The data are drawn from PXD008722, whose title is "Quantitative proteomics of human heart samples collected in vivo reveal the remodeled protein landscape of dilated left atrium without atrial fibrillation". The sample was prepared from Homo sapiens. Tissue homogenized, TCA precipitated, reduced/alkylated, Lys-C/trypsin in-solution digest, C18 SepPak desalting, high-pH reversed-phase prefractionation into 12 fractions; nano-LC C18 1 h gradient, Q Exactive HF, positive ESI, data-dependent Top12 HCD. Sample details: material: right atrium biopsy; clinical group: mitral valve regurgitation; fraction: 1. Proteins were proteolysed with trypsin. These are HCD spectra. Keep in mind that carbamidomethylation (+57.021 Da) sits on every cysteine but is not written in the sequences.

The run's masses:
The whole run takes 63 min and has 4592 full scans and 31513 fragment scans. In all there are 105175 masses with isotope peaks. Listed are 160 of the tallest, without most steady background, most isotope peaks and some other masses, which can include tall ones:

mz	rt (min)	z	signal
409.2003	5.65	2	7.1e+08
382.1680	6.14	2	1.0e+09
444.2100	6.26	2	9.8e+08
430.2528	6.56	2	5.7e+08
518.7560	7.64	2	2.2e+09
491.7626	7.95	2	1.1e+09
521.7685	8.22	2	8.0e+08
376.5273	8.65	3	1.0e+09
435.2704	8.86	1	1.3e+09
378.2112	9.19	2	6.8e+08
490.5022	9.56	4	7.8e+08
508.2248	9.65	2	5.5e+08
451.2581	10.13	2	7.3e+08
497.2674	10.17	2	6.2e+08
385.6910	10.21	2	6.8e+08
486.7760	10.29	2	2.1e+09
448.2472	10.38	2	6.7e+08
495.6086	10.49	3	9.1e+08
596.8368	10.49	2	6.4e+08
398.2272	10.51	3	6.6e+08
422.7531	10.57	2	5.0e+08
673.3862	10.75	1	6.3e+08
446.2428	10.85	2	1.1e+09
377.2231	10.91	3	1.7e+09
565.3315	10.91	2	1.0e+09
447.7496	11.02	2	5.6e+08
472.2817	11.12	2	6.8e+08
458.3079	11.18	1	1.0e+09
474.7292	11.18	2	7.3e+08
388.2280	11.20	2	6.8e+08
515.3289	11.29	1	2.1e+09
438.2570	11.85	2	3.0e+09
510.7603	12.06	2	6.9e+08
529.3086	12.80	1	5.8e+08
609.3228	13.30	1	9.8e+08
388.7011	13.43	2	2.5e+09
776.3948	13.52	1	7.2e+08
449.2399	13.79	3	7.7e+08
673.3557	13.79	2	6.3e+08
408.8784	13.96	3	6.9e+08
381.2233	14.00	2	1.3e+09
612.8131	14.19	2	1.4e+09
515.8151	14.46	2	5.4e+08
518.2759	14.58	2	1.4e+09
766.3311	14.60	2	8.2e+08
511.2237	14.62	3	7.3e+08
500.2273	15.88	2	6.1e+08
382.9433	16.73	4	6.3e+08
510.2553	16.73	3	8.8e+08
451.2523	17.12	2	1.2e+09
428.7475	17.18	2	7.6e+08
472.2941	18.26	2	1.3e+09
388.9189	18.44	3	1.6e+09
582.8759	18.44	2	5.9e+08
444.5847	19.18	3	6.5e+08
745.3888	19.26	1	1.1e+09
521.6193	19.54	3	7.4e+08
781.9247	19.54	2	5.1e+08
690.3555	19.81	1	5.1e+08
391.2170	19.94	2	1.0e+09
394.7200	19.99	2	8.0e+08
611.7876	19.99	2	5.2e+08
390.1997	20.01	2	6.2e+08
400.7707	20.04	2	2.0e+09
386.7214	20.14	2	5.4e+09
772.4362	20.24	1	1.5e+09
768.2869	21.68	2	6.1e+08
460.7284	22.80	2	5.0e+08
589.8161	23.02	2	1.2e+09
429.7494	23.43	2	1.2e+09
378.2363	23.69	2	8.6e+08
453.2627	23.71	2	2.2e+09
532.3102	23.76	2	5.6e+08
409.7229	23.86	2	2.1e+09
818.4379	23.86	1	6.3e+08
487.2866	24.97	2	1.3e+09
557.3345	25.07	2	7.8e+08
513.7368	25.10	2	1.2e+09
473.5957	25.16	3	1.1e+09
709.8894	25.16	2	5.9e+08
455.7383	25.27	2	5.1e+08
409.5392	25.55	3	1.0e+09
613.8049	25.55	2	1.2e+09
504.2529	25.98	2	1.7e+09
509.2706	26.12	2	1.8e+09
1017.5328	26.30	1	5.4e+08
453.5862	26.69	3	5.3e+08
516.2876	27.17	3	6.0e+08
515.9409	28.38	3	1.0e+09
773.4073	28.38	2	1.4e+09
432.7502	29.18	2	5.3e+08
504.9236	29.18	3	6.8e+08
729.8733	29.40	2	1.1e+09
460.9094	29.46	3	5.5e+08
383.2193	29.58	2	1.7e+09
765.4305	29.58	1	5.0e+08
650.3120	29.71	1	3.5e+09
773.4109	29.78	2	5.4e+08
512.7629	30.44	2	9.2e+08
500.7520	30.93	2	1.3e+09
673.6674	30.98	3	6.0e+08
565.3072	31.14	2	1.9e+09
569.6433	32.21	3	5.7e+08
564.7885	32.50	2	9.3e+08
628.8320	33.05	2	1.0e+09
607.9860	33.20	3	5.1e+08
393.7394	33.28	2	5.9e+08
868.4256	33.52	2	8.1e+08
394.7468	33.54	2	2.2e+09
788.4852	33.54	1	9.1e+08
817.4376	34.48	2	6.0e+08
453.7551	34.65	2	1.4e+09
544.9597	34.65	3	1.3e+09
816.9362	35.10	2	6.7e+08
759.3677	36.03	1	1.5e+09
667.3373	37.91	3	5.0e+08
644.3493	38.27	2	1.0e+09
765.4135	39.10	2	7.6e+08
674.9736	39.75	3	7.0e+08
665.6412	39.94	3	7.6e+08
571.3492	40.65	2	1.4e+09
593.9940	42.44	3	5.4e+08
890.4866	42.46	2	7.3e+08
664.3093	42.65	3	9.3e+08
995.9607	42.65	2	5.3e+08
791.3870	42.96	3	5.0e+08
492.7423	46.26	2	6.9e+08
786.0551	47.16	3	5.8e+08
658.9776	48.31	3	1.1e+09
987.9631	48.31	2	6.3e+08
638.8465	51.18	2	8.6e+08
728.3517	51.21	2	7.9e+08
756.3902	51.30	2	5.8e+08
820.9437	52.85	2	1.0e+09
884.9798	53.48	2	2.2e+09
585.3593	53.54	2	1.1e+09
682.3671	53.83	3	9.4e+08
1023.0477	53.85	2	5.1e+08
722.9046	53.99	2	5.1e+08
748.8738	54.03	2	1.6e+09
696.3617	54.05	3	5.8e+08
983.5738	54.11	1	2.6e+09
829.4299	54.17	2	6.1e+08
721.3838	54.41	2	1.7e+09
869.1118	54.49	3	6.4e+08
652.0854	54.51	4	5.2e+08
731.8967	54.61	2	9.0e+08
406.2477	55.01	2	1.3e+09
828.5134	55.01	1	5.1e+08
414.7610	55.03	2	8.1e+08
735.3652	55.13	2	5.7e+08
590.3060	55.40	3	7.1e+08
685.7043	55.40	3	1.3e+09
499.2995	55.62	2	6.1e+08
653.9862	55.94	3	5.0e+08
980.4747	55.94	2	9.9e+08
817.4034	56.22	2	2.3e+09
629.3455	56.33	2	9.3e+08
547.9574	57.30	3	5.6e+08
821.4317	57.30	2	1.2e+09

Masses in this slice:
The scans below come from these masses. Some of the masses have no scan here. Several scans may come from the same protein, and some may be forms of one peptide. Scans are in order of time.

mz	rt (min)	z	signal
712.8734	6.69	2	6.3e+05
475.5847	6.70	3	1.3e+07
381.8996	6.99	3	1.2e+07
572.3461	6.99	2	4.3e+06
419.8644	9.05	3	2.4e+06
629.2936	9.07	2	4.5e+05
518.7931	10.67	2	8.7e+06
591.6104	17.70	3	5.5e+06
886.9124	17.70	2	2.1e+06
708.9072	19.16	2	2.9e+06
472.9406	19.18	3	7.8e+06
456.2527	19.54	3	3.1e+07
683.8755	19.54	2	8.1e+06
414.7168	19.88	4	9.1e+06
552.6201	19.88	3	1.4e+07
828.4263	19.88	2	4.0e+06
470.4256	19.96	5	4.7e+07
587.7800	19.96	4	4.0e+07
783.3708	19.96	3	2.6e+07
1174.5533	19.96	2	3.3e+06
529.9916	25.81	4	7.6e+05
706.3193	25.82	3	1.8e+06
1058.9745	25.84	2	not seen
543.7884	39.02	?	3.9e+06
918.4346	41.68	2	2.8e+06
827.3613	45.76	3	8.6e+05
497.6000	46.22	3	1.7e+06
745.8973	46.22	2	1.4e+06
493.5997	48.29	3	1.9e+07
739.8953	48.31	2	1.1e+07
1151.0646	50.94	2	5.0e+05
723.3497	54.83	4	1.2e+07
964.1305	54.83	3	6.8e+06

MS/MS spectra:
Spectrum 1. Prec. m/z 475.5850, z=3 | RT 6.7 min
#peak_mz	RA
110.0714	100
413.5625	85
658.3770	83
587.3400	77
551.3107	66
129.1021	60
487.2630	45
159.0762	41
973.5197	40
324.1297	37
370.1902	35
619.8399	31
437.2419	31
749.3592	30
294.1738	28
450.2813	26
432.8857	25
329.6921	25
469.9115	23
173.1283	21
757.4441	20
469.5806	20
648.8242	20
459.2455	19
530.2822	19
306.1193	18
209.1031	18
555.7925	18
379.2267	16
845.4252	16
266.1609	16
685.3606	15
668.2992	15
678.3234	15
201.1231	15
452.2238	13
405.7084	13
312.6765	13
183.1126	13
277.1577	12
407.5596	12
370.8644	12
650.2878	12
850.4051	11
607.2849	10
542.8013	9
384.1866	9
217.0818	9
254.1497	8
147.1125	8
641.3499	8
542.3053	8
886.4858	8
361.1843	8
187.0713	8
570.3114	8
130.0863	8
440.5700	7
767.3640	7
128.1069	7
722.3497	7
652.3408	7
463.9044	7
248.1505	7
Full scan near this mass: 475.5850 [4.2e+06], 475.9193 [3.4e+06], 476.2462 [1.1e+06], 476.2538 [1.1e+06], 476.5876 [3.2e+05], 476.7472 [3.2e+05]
Top candidate: DAHKSEVAHRFK - very high, 99%
From: Albumin (ALB, P02768)
Peaks accounted for: 110.07 = imm(H) | 413.56 = y10^3 | 658.38 = y5 | 587.34 = y4 | 551.31 = y9^2 | 129.10 = y1-H2O | 487.26 = y8^2 | 159.08 = a2 | 973.52 = y8 | 324.13 = b3 | 619.84 = y10^2 | 437.24 = y11^3 | 749.36 = b7-H2O | 294.17 = y4^2 | 450.28 = y3 | 329.69 = y5^2 | 469.91 = p-NH3^3 | 757.44 = y6 | 469.58 = p-H2O^3 | 306.12 = b3-H2O | 209.10 = internal AH | 379.23 = y6^2 | 266.16 = internal HK | 668.30 = b6 | 452.22 = b4 | 277.16 = y2-NH3 | 650.29 = b6-H2O | 542.80 = y9-NH3^2 | 384.19 = b7^2 | 217.08 = internal SE | 147.11 = y1 | 641.35 = y5-NH3 | 542.31 = y9-H2O^2 | 886.49 = y7 | 187.07 = b2 | 570.31 = y4-NH3 | 130.09 = y1-NH3 | 767.36 = b7

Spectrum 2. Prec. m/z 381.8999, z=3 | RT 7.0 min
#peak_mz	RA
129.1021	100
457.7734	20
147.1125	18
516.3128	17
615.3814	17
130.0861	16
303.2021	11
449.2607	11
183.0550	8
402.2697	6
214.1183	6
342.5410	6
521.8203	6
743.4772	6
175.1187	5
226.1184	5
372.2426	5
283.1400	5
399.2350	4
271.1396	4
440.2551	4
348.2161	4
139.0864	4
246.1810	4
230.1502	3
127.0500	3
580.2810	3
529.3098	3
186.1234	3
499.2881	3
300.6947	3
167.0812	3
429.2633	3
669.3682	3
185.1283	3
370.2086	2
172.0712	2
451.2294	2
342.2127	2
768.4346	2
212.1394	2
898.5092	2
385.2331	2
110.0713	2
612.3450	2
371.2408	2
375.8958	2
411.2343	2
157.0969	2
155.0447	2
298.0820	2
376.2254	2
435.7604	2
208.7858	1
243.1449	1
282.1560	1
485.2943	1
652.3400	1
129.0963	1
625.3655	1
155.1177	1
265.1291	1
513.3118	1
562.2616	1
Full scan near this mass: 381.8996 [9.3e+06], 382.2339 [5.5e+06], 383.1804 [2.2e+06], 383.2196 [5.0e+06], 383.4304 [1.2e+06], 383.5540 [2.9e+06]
Top candidate: TKGNKVNVGVK - very high, 99%
From: Calponin-1 (CNN1, P51911)
Peaks accounted for: 129.10 = y1-H2O | 457.77 = y9^2 | 147.11 = y1 | 516.31 = y5 | 615.38 = y6 | 130.09 = y1-NH3 | 303.20 = y3 | 449.26 = y9-NH3^2 | 402.27 = y4 | 214.12 = internal VN | 521.82 = y10^2 | 743.48 = y7 | 372.24 = y7^2 | 399.24 = internal GNKV | 271.14 = internal NVG | 348.22 = y10^3 | 246.18 = y2 | 230.15 = b2 | 529.31 = b5 | 186.12 = internal KG | 499.29 = b10^2 | 429.26 = y8^2 | 370.21 = internal VNVG | 172.07 = internal GN | 342.21 = internal NKV | 212.14 = b2-H2O | 898.51 = b9 | 375.90 = p-H2O^3 | 157.10 = internal VG | 376.23 = p-NH3^3 | 243.14 = internal NK | 513.31 = y10-NH3^2

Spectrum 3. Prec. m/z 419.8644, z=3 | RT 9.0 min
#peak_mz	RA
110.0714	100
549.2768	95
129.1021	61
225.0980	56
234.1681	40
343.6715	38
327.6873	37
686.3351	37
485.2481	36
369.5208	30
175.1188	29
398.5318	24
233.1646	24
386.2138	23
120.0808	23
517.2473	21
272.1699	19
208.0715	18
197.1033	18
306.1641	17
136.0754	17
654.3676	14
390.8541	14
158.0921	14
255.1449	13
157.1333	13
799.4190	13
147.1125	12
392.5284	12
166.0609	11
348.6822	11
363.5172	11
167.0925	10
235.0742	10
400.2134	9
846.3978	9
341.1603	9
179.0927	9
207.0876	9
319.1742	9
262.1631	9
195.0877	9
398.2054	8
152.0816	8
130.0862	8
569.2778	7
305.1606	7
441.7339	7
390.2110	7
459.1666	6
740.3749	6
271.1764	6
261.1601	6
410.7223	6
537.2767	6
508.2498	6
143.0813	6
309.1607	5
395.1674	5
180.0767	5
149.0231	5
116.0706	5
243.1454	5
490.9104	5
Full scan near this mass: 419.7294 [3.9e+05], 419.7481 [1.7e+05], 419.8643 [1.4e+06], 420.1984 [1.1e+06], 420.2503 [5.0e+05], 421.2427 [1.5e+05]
Top candidate: SHSM[Oxidation]IHYNPR - very high, 99%
From: Olfactomedin-like protein 1 (OLFML1, Q6UWY5)
Peaks accounted for: 110.07 = imm(H) | 549.28 = y4 | 225.10 = b2 | 343.67 = y5^2 | 686.34 = y5 | 485.25 = y8-CH4SO^2 | 175.12 = y1 | 398.53 = p-CH4SO^3 | 386.21 = y3 | 517.25 = y8^2 | 272.17 = y2 | 197.10 = a2 | 136.08 = imm(Y) | 390.85 = y9^3 | 158.09 = y1-NH3 | 255.14 = y2-NH3 | 799.42 = y6 | 235.07 = internal SM[Oxidation] | 400.21 = y6^2 | 207.09 = b2-H2O | 459.17 = b4 | 508.25 = b5-CH4SO | 395.17 = b4-CH4SO

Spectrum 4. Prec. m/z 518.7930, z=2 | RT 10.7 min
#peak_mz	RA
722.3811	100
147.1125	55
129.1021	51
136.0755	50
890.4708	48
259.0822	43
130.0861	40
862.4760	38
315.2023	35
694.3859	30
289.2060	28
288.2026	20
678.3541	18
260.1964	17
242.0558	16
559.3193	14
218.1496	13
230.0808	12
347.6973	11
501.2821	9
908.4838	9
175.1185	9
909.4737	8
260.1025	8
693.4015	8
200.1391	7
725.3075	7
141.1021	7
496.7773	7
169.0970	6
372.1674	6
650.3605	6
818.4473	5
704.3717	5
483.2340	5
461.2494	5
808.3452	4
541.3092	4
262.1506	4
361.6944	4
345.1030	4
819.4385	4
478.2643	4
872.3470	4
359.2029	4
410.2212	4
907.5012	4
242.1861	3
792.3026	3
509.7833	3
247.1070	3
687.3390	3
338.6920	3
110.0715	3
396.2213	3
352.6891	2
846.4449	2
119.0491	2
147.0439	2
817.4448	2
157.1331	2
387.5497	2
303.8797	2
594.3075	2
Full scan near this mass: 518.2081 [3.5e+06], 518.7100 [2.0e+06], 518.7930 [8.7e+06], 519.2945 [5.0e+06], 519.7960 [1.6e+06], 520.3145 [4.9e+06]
Top candidate: TTRVTYPAK - very high, 99%
From: Dolichyl-diphosphooligosaccharide--protein glycosyltransferase subunit 2 (RPN2, P04844)
Peaks accounted for: 722.38 = b6 | 147.11 = y1 | 129.10 = y1-H2O | 136.08 = imm(Y) | 890.47 = b8 | 130.09 = y1-NH3 | 862.48 = a8 | 315.20 = y3 | 694.39 = a6 | 559.32 = b5 | 218.15 = y2 | 200.14 = y2-H2O | 141.10 = internal PA-CO | 169.10 = internal PA | 704.37 = b6-H2O | 541.31 = b5-H2O | 361.69 = b6^2 | 819.44 = b7 | 478.26 = y4 | 359.20 = b3 | 410.22 = b7^2 | 509.78 = p-H2O^2 | 352.69 = b6-H2O^2

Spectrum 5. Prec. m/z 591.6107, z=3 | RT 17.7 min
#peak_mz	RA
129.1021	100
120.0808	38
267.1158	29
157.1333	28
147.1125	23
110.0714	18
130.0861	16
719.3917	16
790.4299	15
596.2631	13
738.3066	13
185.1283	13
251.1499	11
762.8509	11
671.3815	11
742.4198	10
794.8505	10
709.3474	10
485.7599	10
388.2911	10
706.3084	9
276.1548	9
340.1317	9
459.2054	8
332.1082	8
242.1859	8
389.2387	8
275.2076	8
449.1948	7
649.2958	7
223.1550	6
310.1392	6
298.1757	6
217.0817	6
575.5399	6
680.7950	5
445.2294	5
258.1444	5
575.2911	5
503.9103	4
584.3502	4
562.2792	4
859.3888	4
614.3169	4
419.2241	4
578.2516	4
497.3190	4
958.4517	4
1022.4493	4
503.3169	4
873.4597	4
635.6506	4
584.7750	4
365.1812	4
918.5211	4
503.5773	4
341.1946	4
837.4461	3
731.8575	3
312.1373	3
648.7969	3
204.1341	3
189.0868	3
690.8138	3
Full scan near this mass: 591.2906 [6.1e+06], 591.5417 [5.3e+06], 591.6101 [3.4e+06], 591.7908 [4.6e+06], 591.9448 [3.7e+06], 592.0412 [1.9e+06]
Top candidate: ALLN[Deamidated]NSHYYHM[Oxidation]AHGK - high, 90%
From: Dihydrolipoyl dehydrogenase, mitochondrial (DLD, P09622)
Peaks accounted for: 129.10 = y1-H2O | 157.13 = a2 | 147.11 = y1 | 110.07 = imm(H) | 130.09 = y1-NH3 | 738.31 = y12^2 | 185.13 = b2 | 762.85 = y13-CH4SO^2 | 794.85 = y13^2 | 706.31 = y12-CH4SO^2 | 680.80 = y11^2 | 859.39 = y7 | 614.32 = b6 | 958.45 = y8-CH4SO | 1022.45 = y8 | 341.19 = y3 | 648.80 = y11-CH4SO^2 | 204.13 = y2

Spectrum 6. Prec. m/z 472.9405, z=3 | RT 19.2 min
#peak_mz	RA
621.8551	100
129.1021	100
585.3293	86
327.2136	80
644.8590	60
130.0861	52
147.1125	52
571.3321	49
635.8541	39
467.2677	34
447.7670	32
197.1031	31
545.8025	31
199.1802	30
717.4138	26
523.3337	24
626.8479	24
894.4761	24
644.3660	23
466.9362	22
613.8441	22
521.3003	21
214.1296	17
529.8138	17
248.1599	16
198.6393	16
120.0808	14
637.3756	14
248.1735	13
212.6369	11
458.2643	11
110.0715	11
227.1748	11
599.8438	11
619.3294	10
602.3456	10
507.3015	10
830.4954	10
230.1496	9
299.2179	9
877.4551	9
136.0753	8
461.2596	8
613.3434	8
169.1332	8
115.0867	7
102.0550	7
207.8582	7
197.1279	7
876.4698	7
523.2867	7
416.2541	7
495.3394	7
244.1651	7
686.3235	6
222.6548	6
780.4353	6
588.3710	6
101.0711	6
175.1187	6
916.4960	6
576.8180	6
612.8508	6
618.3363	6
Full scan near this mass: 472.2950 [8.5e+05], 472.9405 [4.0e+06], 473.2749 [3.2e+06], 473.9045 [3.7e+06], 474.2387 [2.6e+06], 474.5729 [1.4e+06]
Top candidate: GRIPVNTRFQTK - very high, 99%
From: Dihydrolipoyl dehydrogenase, mitochondrial (DLD, P09622)
Peaks accounted for: 129.10 = y1-H2O | 585.33 = b10^2 | 327.21 = b3 | 130.09 = y1-NH3 | 147.11 = y1 | 635.85 = b11^2 | 467.27 = p-NH3^3 | 447.77 = b8^2 | 197.10 = b2-NH3 | 545.80 = y9^2 | 523.33 = b5 | 626.85 = b11-H2O^2 | 894.48 = y7 | 466.94 = p-H2O^3 | 521.30 = b9^2 | 214.13 = b2 | 248.16 = y2 | 120.08 = imm(F) | 637.38 = b6 | 212.64 = b4^2 | 602.35 = y10^2 | 230.15 = y2-H2O | 299.22 = a3 | 877.46 = y7-NH3 | 169.13 = internal PV-CO | 197.13 = internal PV | 876.47 = y7-H2O | 523.29 = y4 | 495.34 = a5 | 780.44 = y6 | 101.07 = imm(Q) | 576.82 = b10-NH3^2

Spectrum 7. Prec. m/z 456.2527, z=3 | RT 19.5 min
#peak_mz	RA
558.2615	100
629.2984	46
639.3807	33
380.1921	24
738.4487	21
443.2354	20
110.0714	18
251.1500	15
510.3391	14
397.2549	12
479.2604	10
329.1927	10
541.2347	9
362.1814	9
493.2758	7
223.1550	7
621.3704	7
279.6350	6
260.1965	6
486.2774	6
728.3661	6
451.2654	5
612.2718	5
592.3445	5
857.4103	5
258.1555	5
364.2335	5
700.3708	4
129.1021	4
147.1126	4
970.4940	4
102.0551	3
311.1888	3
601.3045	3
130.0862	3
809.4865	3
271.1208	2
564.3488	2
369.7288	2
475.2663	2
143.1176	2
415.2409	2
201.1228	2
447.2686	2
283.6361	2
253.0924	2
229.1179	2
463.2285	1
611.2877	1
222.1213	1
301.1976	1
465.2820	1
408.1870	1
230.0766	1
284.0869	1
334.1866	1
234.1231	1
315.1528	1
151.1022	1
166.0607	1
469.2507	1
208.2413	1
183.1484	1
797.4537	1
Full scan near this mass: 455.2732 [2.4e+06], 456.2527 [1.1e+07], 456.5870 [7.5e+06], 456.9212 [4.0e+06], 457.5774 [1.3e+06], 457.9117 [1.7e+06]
Top candidate: RTANDAVELHIK - very high, 99%
From: Prostaglandin F2 receptor negative regulator (PTGFRN, Q9P2B2)
Peaks accounted for: 558.26 = b5 | 629.30 = b6 | 639.38 = y5 | 380.19 = internal ELH | 738.45 = y6 | 443.24 = b4 | 110.07 = imm(H) | 251.15 = internal LH | 510.34 = y4 | 397.25 = y3 | 479.26 = internal VELH | 329.19 = b3 | 541.23 = b5-NH3 | 362.18 = internal ELH-H2O | 493.28 = internal ELHI | 223.16 = internal LH-CO | 621.37 = y5-H2O | 279.64 = b5^2 | 260.20 = y2 | 728.37 = b7 | 612.27 = b6-NH3 | 857.41 = b8 | 258.16 = b2 | 364.23 = internal LHI | 700.37 = a7 | 129.10 = y1-H2O | 147.11 = y1 | 970.49 = b9 | 102.06 = imm(E) | 311.19 = y5-H2O^2 | 601.30 = a6 | 130.09 = y1-NH3 | 809.49 = y7 | 271.12 = b5-NH3^2 | 369.73 = y6^2 | 415.24 = a4 | 201.12 = internal VE-CO | 229.12 = internal VE | 611.29 = b6-H2O | 222.12 = b4^2 | 301.20 = a3 | 230.08 = internal ND | 315.15 = b6^2

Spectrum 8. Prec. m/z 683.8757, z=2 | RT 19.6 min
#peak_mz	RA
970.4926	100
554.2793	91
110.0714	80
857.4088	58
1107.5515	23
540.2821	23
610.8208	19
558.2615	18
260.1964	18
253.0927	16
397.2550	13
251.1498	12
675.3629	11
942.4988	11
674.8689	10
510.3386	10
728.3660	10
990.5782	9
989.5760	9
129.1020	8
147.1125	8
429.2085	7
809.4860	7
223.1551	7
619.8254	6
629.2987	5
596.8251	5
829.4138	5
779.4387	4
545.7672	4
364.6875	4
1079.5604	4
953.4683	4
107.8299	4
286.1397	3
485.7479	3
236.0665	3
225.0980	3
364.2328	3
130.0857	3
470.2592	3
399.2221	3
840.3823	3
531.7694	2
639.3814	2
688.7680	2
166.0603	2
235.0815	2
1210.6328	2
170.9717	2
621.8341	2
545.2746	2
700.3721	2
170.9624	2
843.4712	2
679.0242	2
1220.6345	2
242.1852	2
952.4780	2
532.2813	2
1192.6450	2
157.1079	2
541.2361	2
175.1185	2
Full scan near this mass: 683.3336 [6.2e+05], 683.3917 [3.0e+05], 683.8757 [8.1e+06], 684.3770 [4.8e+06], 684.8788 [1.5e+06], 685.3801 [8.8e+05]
The same neutral mass as scan 7, in a different charge state and at about the same time. The peaks in common include that scan's b8, b9, y1, y2, y3, y4, y5 and y7.
Top candidate: RTANDAVELHIK - very high, 99%
From: Prostaglandin F2 receptor negative regulator (PTGFRN, Q9P2B2)
Peaks accounted for: 970.49 = b9 | 554.28 = b10^2 | 110.07 = imm(H) | 857.41 = b8 | 1107.55 = b10 | 610.82 = b11^2 | 558.26 = b5 | 260.20 = y2 | 397.26 = y3 | 251.15 = internal LH | 675.36 = p-NH3^2 | 942.50 = a9 | 674.87 = p-H2O^2 | 510.34 = y4 | 728.37 = b7 | 129.10 = y1-H2O | 147.11 = y1 | 429.21 = b8^2 | 809.49 = y7 | 223.16 = internal LH-CO | 629.30 = b6 | 829.41 = a8 | 545.77 = b10-NH3^2 | 364.69 = b7^2 | 1079.56 = a10 | 953.47 = b9-NH3 | 286.14 = internal DAV | 485.75 = b9^2 | 364.23 = internal LHI | 130.09 = y1-NH3 | 840.38 = b8-NH3 | 639.38 = y5 | 1210.63 = y11 | 545.27 = b10-H2O^2 | 700.37 = a7 | 1220.63 = b11 | 242.19 = y2-H2O | 952.48 = b9-H2O | 1192.65 = a11 | 541.24 = b5-NH3

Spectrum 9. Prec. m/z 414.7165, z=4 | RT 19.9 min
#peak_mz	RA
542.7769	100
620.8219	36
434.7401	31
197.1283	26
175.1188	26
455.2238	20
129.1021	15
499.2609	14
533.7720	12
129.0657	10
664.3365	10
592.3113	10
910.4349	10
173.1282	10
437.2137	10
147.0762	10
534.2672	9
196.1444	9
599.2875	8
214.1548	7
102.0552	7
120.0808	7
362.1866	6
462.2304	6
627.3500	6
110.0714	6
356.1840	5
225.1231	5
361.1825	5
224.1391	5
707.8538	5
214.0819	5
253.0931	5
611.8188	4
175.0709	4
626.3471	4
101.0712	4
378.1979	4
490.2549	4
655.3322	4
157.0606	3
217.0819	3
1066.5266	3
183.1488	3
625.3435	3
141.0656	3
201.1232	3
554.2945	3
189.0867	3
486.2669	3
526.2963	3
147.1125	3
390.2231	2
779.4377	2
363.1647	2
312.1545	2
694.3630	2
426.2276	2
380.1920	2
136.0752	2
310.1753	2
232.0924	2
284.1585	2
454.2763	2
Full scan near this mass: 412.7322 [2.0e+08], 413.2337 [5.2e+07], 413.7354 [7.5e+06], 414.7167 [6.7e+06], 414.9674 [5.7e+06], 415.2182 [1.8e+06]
Top candidate: QLSSGVSEIRHTADR - very high, 99%
From: Heat shock protein beta-1 (HSPB1, P04792)
Peaks accounted for: 542.78 = y9^2 | 620.82 = y11^2 | 434.74 = y7^2 | 175.12 = y1 | 455.22 = b5-H2O | 499.26 = y8^2 | 533.77 = y9-H2O^2 | 664.34 = y12^2 | 592.31 = y10^2 | 173.13 = internal LS-CO | 147.08 = internal SS-CO | 534.27 = y9-NH3^2 | 599.29 = y5 | 214.15 = a2 | 102.06 = imm(E) | 362.19 = y9^3 | 462.23 = y4 | 110.07 = imm(H) | 225.12 = b2-NH3 | 361.18 = y3 | 224.14 = b2-H2O | 707.85 = y13^2 | 214.08 = internal SSG-H2O | 611.82 = y11-H2O^2 | 175.07 = internal SS | 101.07 = a1 | 378.20 = y6^2 | 490.25 = y8-H2O^2 | 655.33 = y12-H2O^2 | 157.06 = internal SS-H2O | 217.08 = internal SE | 1066.53 = y9-H2O | 201.12 = internal LS | 554.29 = b6-H2O | 189.09 = internal SE-CO | 486.27 = internal SEIR | 312.15 = b3-NH3 | 426.23 = y7-NH3^2 | 232.09 = internal SSG

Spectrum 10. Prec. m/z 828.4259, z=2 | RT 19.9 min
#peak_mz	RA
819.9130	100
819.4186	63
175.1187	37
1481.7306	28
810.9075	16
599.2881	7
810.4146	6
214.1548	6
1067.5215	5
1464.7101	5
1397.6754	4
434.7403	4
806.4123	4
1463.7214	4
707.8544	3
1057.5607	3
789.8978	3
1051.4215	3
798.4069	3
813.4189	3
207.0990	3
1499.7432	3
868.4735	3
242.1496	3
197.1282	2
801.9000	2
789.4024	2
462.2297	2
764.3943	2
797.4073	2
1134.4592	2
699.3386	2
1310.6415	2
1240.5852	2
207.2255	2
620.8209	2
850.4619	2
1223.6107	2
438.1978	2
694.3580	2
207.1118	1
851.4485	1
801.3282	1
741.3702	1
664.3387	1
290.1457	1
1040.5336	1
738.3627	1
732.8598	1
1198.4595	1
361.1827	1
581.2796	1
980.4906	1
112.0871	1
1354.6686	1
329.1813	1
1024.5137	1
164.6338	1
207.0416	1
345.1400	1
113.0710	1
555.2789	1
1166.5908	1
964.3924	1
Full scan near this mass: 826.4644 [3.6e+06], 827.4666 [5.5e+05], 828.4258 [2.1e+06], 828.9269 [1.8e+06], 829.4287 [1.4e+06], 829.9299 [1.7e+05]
The same neutral mass as scan 9, in a different charge state and at about the same time. The peaks in common include that scan's y1, y3, y4, y5, y7^2, y11^2, y12^2 and y13^2.
Top candidate: QLSSGVSEIRHTADR - very high, 99%
From: Heat shock protein beta-1 (HSPB1, P04792)
Peaks accounted for: 819.91 = p-NH3^2 | 819.42 = p-H2O^2 | 175.12 = y1 | 1481.73 = b14 | 599.29 = y5 | 214.15 = a2 | 1067.52 = y9-NH3 | 1464.71 = b14-NH3 | 1397.68 = y13-NH3 | 434.74 = y7^2 | 1463.72 = b14-H2O | 707.85 = y13^2 | 1057.56 = b10 | 868.47 = y7 | 242.15 = b2 | 462.23 = y4 | 764.39 = y14^2 | 699.34 = y13-NH3^2 | 1310.64 = y12-NH3 | 620.82 = y11^2 | 850.46 = y7-H2O | 1223.61 = y11-NH3 | 851.45 = y7-NH3 | 741.37 = b14^2 | 664.34 = y12^2 | 290.15 = y2 | 1040.53 = b10-NH3 | 738.36 = y6-NH3 | 732.86 = b14-NH3^2 | 361.18 = y3 | 581.28 = y5-H2O | 980.49 = y8-NH3 | 112.09 = imm(R-NH3) | 329.18 = b3 | 555.28 = b6-NH3 | 1166.59 = y10-NH3
Looks chimeric with: ASADLM[Oxidation]SYCEEHAR [z=2] - 345.14 = b4 | 801.33 = y6 | 964.39 = y7 | 1051.42 = y8 | 1198.46 = y9

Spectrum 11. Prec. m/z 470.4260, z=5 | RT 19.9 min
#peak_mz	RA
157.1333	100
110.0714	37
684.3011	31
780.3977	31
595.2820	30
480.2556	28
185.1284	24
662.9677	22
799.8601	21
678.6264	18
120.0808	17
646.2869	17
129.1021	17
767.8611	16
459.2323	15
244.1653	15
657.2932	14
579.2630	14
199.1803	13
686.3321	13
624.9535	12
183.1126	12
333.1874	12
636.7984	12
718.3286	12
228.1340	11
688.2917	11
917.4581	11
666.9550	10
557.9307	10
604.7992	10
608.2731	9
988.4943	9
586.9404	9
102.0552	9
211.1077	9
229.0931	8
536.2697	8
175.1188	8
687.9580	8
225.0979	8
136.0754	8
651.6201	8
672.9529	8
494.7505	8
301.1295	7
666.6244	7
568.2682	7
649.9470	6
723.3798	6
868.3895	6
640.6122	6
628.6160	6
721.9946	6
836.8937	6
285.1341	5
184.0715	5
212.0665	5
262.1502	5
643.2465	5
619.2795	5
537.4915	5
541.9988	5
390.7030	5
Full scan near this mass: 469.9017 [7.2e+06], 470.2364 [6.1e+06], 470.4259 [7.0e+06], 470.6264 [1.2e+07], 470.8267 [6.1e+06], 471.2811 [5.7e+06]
Top candidate: ALLNNSHYYHM[Oxidation]AHGKDFASR - very high, 99%
From: Dihydrolipoyl dehydrogenase, mitochondrial (DLD, P09622)
Peaks accounted for: 157.13 = a2 | 110.07 = imm(H) | 684.30 = y17^3 | 780.40 = y7 | 595.28 = y5 | 480.26 = y4 | 185.13 = b2 | 799.86 = y13^2 | 120.08 = imm(F) | 646.29 = y16^3 | 767.86 = y13-CH4SO^2 | 459.23 = y8^2 | 579.26 = y14^3 | 686.33 = y12-CH4SO^2 | 333.19 = y3 | 636.80 = y11^2 | 718.33 = y12^2 | 228.13 = internal LN | 917.46 = y8 | 604.80 = y11-CH4SO^2 | 608.27 = y15^3 | 988.49 = y9 | 229.09 = internal NN | 536.27 = y10-CH4SO^2 | 175.12 = y1 | 225.10 = internal SH | 136.08 = imm(Y) | 494.75 = y9^2 | 301.13 = internal HY | 568.27 = y10^2 | 723.38 = y6 | 868.39 = y14^2 | 721.99 = y18^3 | 262.15 = y2 | 390.70 = y7^2

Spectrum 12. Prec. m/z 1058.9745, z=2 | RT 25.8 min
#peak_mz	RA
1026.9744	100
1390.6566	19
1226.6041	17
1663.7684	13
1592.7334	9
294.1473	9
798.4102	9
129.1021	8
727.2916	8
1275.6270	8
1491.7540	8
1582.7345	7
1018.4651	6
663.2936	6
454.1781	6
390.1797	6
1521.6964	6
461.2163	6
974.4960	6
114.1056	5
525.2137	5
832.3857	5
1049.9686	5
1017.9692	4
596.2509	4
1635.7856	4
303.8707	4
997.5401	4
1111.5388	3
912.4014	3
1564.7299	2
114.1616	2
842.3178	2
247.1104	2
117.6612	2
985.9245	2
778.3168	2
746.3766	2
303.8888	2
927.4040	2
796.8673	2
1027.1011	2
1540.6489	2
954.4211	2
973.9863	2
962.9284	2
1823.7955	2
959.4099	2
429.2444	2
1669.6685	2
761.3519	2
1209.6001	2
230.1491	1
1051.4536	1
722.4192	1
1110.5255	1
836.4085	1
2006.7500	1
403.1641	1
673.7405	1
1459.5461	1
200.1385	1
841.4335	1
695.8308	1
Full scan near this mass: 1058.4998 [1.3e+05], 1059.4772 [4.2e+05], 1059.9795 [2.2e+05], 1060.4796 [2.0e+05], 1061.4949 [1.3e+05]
Top candidate: AKLAEQAERYDDMAACM[Oxidation]K - very high, 98%
From: 14-3-3 protein zeta/delta (YWHAZ, P63104)
Peaks accounted for: 1026.97 = p-CH4SO^2 | 1390.66 = b12 | 1663.77 = b15 | 1592.73 = b14 | 294.15 = y2 | 129.10 = y1-H2O | 727.29 = y6 | 1275.63 = b11 | 663.29 = y6-CH4SO | 454.18 = y3 | 390.18 = y3-CH4SO | 1521.70 = b13 | 461.22 = y4-CH4SO | 525.21 = y4 | 832.39 = b15^2 | 1049.97 = p-H2O^2 | 596.25 = y5 | 997.54 = b9 | 912.40 = b16^2 | 1564.73 = a14 | 842.32 = y7 | 985.92 = b17^2 | 778.32 = y7-CH4SO | 927.40 = y16-CH4SO^2 | 796.87 = b14^2 | 1540.65 = y13-CH4SO | 1823.80 = b16 | 959.41 = y16^2 | 761.35 = b13^2 | 230.15 = y2-CH4SO | 200.14 = b2 | 841.43 = b8 | 695.83 = b12^2

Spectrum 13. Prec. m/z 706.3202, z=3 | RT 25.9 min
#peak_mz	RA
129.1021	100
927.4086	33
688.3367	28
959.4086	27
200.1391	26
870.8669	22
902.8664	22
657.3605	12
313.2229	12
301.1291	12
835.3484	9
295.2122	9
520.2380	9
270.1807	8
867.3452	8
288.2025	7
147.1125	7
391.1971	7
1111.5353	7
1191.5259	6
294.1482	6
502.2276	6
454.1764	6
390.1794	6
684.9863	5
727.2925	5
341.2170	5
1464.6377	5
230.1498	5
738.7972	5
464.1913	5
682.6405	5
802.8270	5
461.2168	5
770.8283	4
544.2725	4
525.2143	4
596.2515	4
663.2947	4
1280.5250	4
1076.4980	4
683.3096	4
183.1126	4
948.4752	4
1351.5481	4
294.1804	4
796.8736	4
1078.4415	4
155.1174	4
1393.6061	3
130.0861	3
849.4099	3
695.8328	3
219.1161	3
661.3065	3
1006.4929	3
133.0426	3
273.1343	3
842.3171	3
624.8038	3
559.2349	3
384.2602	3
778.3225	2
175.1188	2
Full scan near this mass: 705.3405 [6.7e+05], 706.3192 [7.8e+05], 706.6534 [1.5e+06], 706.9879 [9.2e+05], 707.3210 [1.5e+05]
The same neutral mass as scan 12, at another charge and at about the same time. Shared peaks include scan 12's b14^2, y2, y3, y4, y5, y6, y7 and y16^2.
Top candidate: AKLAEQAERYDDMAACM[Oxidation]K - very high, 99%
From: 14-3-3 protein zeta/delta (YWHAZ, P63104)
Peaks accounted for: 129.10 = y1-H2O | 927.41 = y16-CH4SO^2 | 959.41 = y16^2 | 200.14 = b2 | 870.87 = y15-CH4SO^2 | 902.87 = y15^2 | 313.22 = b3 | 835.35 = y14-CH4SO^2 | 295.21 = b3-H2O | 867.35 = y14^2 | 147.11 = y1 | 294.15 = y2 | 454.18 = y3 | 390.18 = y3-CH4SO | 684.99 = p-CH4SO^3 | 727.29 = y6 | 230.15 = y2-CH4SO | 738.80 = y12^2 | 682.64 = y17^3 | 802.83 = y13^2 | 461.22 = y4-CH4SO | 770.83 = y13-CH4SO^2 | 525.21 = y4 | 596.25 = y5 | 663.29 = y6-CH4SO | 183.11 = b2-NH3 | 796.87 = b14^2 | 130.09 = y1-NH3 | 695.83 = b12^2 | 133.04 = imm(C(cam)) | 842.32 = y7 | 384.26 = b4 | 778.32 = y7-CH4SO

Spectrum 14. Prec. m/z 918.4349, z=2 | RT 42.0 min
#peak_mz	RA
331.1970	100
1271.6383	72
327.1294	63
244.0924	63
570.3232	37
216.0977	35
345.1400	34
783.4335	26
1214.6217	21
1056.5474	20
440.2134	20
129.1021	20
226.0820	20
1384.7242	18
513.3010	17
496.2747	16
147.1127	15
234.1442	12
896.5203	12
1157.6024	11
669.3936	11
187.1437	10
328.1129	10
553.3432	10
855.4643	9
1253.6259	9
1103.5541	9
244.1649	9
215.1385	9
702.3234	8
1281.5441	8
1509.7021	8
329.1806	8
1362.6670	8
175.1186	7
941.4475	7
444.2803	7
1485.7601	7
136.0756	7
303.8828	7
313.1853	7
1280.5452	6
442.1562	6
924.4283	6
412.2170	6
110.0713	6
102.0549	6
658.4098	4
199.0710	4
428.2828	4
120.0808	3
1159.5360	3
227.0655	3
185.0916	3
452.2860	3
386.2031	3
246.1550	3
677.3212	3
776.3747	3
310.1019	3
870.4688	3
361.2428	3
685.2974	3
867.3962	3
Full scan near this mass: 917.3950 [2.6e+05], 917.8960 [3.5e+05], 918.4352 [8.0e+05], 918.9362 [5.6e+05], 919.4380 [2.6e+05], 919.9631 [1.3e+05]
Top candidate: not identified

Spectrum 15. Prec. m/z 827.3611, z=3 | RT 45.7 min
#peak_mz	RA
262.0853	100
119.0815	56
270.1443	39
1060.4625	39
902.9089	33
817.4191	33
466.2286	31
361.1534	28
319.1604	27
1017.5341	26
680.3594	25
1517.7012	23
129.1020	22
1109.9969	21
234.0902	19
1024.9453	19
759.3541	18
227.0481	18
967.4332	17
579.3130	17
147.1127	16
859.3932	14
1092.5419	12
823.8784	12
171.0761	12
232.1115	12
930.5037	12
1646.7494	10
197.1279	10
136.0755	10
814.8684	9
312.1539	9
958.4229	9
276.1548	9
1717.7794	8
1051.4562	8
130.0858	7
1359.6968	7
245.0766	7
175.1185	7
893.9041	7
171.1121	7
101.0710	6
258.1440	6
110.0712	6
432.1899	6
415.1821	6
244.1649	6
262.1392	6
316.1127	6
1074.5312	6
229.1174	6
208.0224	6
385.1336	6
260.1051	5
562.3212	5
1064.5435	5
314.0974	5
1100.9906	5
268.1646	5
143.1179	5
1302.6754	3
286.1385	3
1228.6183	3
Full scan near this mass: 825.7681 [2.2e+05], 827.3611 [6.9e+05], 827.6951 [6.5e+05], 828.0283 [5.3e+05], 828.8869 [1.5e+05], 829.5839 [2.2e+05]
Top candidate: TCVADESAEN[Ammonia-loss]CDKSLHTLFGDK - moderate, 70%
From: Albumin (ALB, P02768), if the peptide is right
Peaks accounted for: 262.09 = b2 | 1060.46 = y19^2 | 902.91 = y16^2 | 817.42 = y7 | 466.23 = y4 | 361.15 = b3 | 319.16 = y3 | 1017.53 = y9 | 680.36 = y6 | 1517.70 = y13 | 129.10 = y1-H2O | 1110.00 = y20^2 | 234.09 = a2 | 1024.95 = y18^2 | 759.35 = y13^2 | 967.43 = y17^2 | 579.31 = y5 | 147.11 = y1 | 859.39 = y15^2 | 823.88 = y14^2 | 232.11 = internal CV-CO | 930.50 = y8 | 1646.75 = y14 | 814.87 = y14-H2O^2 | 958.42 = y17-H2O^2 | 1717.78 = y15 | 1051.46 = y19-H2O^2 | 130.09 = y1-NH3 | 245.08 = internal DE | 893.90 = y16-H2O^2 | 171.11 = internal VA | 110.07 = imm(H) | 432.19 = b4 | 415.18 = internal VADE | 262.14 = y2 | 316.11 = internal ADE | 385.13 = internal SAEN[Ammonia-loss] | 260.11 = internal CV | 1100.99 = y20-H2O^2 | 143.12 = internal VA-CO | 286.14 = internal VAD

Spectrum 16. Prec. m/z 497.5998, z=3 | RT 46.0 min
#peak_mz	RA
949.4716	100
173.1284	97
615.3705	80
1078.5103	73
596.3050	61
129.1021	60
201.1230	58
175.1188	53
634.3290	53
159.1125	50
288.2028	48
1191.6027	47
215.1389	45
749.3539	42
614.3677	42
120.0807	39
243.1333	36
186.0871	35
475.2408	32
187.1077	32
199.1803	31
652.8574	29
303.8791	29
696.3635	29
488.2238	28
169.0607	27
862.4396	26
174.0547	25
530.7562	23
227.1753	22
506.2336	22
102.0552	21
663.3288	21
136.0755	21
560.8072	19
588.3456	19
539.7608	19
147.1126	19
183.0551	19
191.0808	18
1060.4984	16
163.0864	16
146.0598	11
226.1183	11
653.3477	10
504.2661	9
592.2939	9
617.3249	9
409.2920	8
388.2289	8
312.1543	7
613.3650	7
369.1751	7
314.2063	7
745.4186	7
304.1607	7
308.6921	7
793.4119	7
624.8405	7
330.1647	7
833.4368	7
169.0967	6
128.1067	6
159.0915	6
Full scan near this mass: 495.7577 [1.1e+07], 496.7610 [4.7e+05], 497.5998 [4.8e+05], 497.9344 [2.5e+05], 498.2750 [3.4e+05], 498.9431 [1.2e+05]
Top candidate: VSILESLDKW[Oxidation]ER - high, 90%
From: cAMP-dependent protein kinase type I-alpha regulatory subunit (PRKAR1A, P10644)
Peaks accounted for: 949.47 = y7 | 173.13 = internal SI-CO | 1078.51 = y8 | 596.31 = y9^2 | 201.12 = internal SI | 175.12 = y1 | 634.33 = y4 | 159.11 = a2 | 1191.60 = y9 | 215.14 = internal LE-CO | 749.35 = y5 | 243.13 = internal LE | 475.24 = y7^2 | 187.11 = b2 | 199.18 = internal IL-CO | 696.36 = y11^2 | 488.22 = y3-H2O | 862.44 = y6 | 530.76 = y8-H2O^2 | 227.18 = internal IL | 506.23 = y3 | 102.06 = imm(E) | 539.76 = y8^2 | 1060.50 = y8-H2O | 312.15 = internal LES-H2O | 314.21 = internal SIL | 304.16 = y2 | 330.16 = internal LES | 169.10 = b2-H2O | 159.09 = imm(W)

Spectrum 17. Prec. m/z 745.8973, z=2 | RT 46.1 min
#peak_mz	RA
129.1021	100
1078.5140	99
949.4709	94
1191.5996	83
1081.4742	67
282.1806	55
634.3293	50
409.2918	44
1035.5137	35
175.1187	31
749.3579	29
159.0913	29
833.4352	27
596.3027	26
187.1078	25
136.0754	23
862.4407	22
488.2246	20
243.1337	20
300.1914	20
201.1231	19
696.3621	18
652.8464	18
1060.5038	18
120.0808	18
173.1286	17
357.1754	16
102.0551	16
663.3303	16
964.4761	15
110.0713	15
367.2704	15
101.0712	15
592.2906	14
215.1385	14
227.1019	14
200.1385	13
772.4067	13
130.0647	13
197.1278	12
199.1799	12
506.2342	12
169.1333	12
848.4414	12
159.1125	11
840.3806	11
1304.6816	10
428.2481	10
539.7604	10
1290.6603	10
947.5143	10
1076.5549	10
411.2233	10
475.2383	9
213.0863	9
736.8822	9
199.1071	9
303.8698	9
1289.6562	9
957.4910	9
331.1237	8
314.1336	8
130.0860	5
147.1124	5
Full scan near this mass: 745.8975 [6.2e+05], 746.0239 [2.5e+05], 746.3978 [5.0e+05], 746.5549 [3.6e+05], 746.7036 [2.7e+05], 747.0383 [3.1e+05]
The same neutral mass as scan 16, at another charge and at about the same time. The peaks in common include that scan's y6, y7, y7^2, y8, y8^2, y9, y9^2 and y11^2.
Top candidate: VSILESLDKW[Oxidation]ER - moderate, 75%
From: cAMP-dependent protein kinase type I-alpha regulatory subunit (PRKAR1A, P10644), if the peptide is right
Peaks accounted for: 1078.51 = y8 | 949.47 = y7 | 1191.60 = y9 | 282.18 = b3-H2O | 634.33 = y4 | 175.12 = y1 | 749.36 = y5 | 159.09 = imm(W) | 596.30 = y9^2 | 187.11 = b2 | 862.44 = y6 | 488.22 = y3-H2O | 243.13 = internal LE | 300.19 = b3 | 201.12 = internal SI | 696.36 = y11^2 | 652.85 = y10^2 | 1060.50 = y8-H2O | 173.13 = internal SI-CO | 102.06 = imm(E) | 215.14 = internal LE-CO | 506.23 = y3 | 159.11 = a2 | 1304.68 = y10 | 539.76 = y8^2 | 475.24 = y7^2 | 736.88 = p-H2O^2

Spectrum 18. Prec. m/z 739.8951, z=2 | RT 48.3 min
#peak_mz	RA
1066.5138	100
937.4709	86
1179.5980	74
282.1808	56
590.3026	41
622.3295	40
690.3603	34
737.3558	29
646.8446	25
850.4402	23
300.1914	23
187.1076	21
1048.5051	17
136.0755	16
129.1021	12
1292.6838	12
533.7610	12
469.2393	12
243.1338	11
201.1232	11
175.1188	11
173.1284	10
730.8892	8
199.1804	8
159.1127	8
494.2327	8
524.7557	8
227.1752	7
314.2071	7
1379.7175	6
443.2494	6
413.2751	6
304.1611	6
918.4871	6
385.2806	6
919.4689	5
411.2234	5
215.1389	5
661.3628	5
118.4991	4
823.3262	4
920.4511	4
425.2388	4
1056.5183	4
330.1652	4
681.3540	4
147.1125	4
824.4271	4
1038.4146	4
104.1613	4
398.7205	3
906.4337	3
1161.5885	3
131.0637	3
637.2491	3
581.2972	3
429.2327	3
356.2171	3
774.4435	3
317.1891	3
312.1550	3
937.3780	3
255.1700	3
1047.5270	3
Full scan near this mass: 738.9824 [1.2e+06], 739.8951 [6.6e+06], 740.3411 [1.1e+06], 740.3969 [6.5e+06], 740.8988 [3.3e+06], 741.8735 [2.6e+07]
Relative to scan 16, this peptide measures about 12.00 Da lighter. Recurring here: that scan's b2, y1 and y2. Moved by the same mass: scan 16's y3 to 494.23, y4 to 622.33, y5 to 737.36, y6 to 850.44, y7 to 937.47.
Top candidate: VSILESLDKW[Trp->Kynurenin]ER - high, 90%
From: cAMP-dependent protein kinase type I-alpha regulatory subunit (PRKAR1A, P10644)
Peaks accounted for: 1066.51 = y8 | 937.47 = y7 | 1179.60 = y9 | 282.18 = b3-H2O | 590.30 = y9^2 | 622.33 = y4 | 690.36 = y11^2 | 737.36 = y5 | 646.84 = y10^2 | 850.44 = y6 | 300.19 = b3 | 187.11 = b2 | 1048.51 = y8-H2O | 1292.68 = y10 | 533.76 = y8^2 | 469.24 = y7^2 | 243.13 = internal LE | 201.12 = internal SI | 175.12 = y1 | 173.13 = internal SI-CO | 730.89 = p-H2O^2 | 199.18 = internal IL-CO | 159.11 = a2 | 494.23 = y3 | 524.76 = y8-H2O^2 | 227.18 = internal IL | 314.21 = internal SIL | 1379.72 = y11 | 443.25 = internal SILE | 413.28 = b4 | 304.16 = y2 | 385.28 = a4 | 919.47 = y7-H2O | 215.14 = internal LE-CO | 920.45 = y7-NH3 | 330.17 = internal LES | 681.35 = y11-H2O^2 | 1161.59 = y9-H2O | 581.30 = y9-H2O^2 | 356.22 = internal ILE | 312.16 = internal LES-H2O

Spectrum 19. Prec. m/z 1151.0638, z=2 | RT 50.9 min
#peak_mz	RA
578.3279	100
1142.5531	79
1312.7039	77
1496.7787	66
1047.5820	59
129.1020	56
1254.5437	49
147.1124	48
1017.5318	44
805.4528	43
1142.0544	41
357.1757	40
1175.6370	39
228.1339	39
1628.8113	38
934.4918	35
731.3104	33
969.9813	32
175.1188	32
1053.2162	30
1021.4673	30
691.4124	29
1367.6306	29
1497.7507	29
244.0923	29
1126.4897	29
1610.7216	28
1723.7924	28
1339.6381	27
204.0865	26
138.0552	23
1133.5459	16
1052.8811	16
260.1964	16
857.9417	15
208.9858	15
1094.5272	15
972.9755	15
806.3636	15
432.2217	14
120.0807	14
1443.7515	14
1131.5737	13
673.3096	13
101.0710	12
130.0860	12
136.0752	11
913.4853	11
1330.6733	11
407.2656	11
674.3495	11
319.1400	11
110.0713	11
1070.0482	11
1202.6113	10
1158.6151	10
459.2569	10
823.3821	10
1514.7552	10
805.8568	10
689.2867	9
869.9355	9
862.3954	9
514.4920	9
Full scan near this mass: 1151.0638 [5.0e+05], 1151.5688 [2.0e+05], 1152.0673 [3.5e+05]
Top candidate: INESTQNW[Oxidation]HQLENIGNFIK - high, 90%
From: Calponin-1 (CNN1, P51911)
Peaks accounted for: 578.33 = y5 | 1142.55 = p-NH3^2 | 1312.70 = y11 | 1047.58 = y9 | 129.10 = y1-H2O | 1254.54 = b10 | 147.11 = y1 | 805.45 = y7 | 1142.05 = p-H2O^2 | 357.18 = b3 | 1175.64 = y10 | 228.13 = b2 | 1628.81 = y13 | 934.49 = y8 | 1021.47 = b17^2 | 691.41 = y6 | 1367.63 = b11 | 1497.75 = y12-NH3 | 244.09 = internal NE | 1126.49 = b9 | 1610.72 = b13 | 1723.79 = b14 | 1339.64 = a11 | 260.20 = y2 | 1094.53 = y18^2 | 972.98 = y16^2 | 806.36 = b13^2+i | 432.22 = internal IGNF | 120.08 = imm(F) | 673.31 = b6 | 101.07 = imm(Q) | 130.09 = y1-NH3 | 407.27 = y3 | 319.14 = internal GNF | 110.07 = imm(H) | 1158.62 = y10-NH3 | 1514.76 = y12 | 805.86 = b13^2 | 869.94 = y14-H2O^2 | 862.40 = b14^2

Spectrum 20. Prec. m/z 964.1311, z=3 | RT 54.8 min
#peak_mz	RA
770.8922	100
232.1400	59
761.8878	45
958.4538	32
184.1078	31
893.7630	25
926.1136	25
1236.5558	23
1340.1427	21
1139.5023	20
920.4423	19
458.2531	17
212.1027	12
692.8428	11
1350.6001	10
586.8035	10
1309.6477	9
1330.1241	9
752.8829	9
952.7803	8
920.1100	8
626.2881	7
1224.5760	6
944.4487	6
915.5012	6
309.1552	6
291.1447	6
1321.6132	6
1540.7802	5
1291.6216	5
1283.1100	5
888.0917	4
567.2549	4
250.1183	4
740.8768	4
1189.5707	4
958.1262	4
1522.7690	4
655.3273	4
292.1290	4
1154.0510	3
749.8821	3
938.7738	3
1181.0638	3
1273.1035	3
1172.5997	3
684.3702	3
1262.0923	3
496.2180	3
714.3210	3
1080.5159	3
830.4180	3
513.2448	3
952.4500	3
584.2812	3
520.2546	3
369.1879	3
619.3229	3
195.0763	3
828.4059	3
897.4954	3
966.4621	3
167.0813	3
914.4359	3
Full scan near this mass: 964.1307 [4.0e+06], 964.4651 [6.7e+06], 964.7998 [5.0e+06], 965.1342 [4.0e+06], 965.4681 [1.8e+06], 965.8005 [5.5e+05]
Top candidate: NPPGFAFVEFEDPRDAADAVRELDGR - high, 90%
From: Serine/arginine-rich splicing factor 3 (SRSF3, P84103)
Peaks accounted for: 770.89 = y14^2 | 232.14 = y2 | 761.89 = y14-H2O^2 | 958.45 = p-NH3^3 | 184.11 = a2 | 893.76 = y24^3 | 926.11 = y25^3 | 1340.14 = y24^2 | 458.25 = y8^2 | 212.10 = b2 | 1350.60 = b12 | 586.80 = y11^2 | 1330.12 = b24^2 | 626.29 = internal PRDAAD | 915.50 = y8 | 309.16 = b3 | 291.14 = b3-H2O | 1321.61 = b24-NH3^2 | 1540.78 = y14 | 1291.62 = y23^2 | 1283.11 = y23-NH3^2 | 567.25 = b6-NH3 | 1189.57 = y21^2 | 958.13 = p-H2O^3 | 1522.77 = y14-H2O | 292.13 = b3-NH3 | 1154.05 = y20^2 | 1181.06 = y21-NH3^2 | 1172.60 = y11 | 496.22 = b5-NH3 | 714.32 = b7-NH3 | 1080.52 = y19^2 | 830.42 = b8 | 513.24 = b5 | 584.28 = b6 | 520.25 = internal PGFAF | 369.19 = internal DPR | 619.32 = internal PGFAFV | 195.08 = b2-NH3 | 828.41 = y15^2 | 897.50 = y8-H2O | 966.46 = y17^2

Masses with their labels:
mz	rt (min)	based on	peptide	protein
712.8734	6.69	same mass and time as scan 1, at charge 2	DAHKSEVAHRFK	ALB
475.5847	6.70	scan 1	DAHKSEVAHRFK	ALB
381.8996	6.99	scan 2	TKGNKVNVGVK	CNN1
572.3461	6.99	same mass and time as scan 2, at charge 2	TKGNKVNVGVK	CNN1
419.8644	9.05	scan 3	SHSM[Oxidation]IHYNPR	OLFML1
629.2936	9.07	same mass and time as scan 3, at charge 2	SHSM[Oxidation]IHYNPR	OLFML1
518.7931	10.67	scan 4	TTRVTYPAK	RPN2
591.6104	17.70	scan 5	ALLN[Deamidated]NSHYYHM[Oxidation]AHGK	DLD
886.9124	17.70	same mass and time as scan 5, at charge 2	ALLN[Deamidated]NSHYYHM[Oxidation]AHGK	DLD
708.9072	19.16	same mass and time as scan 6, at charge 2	GRIPVNTRFQTK	DLD
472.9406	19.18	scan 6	GRIPVNTRFQTK	DLD
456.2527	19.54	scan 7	RTANDAVELHIK	PTGFRN
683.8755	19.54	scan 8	RTANDAVELHIK	PTGFRN
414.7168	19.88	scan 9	QLSSGVSEIRHTADR	HSPB1
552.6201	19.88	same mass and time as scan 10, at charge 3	QLSSGVSEIRHTADR	HSPB1
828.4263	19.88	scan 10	QLSSGVSEIRHTADR	HSPB1
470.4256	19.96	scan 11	ALLNNSHYYHM[Oxidation]AHGKDFASR	DLD
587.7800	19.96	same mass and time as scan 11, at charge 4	ALLNNSHYYHM[Oxidation]AHGKDFASR	DLD
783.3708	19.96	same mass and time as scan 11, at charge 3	ALLNNSHYYHM[Oxidation]AHGKDFASR	DLD
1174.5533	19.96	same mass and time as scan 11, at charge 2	ALLNNSHYYHM[Oxidation]AHGKDFASR	DLD
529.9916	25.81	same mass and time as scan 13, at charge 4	AKLAEQAERYDDMAACM[Oxidation]K	YWHAZ
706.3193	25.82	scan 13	AKLAEQAERYDDMAACM[Oxidation]K	YWHAZ
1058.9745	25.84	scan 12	AKLAEQAERYDDMAACM[Oxidation]K	YWHAZ
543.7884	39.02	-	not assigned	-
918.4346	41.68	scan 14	not assigned	-
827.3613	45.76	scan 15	TCVADESAEN[Ammonia-loss]CDKSLHTLFGDK (uncertain)	ALB, if the peptide is right
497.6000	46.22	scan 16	VSILESLDKW[Oxidation]ER	PRKAR1A
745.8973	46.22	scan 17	VSILESLDKW[Oxidation]ER (uncertain)	PRKAR1A, if the peptide is right
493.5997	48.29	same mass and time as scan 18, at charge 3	VSILESLDKW[Trp->Kynurenin]ER	PRKAR1A
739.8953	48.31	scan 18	VSILESLDKW[Trp->Kynurenin]ER	PRKAR1A
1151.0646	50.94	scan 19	INESTQNW[Oxidation]HQLENIGNFIK	CNN1
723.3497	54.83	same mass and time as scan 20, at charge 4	NPPGFAFVEFEDPRDAADAVRELDGR	SRSF3
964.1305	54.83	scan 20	NPPGFAFVEFEDPRDAADAVRELDGR	SRSF3

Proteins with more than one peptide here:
- Scans 2 and 19: 2 peptides of Calponin-1 (CNN1, P51911). These scans cover residues 75-93 and 133-143 of its 297 residues.
- Scans 5, 6 and 11: 3 peptides of Dihydrolipoyl dehydrogenase, mitochondrial (DLD, P09622). These scans cover residues 90-109 and 335-346 of its 509 residues.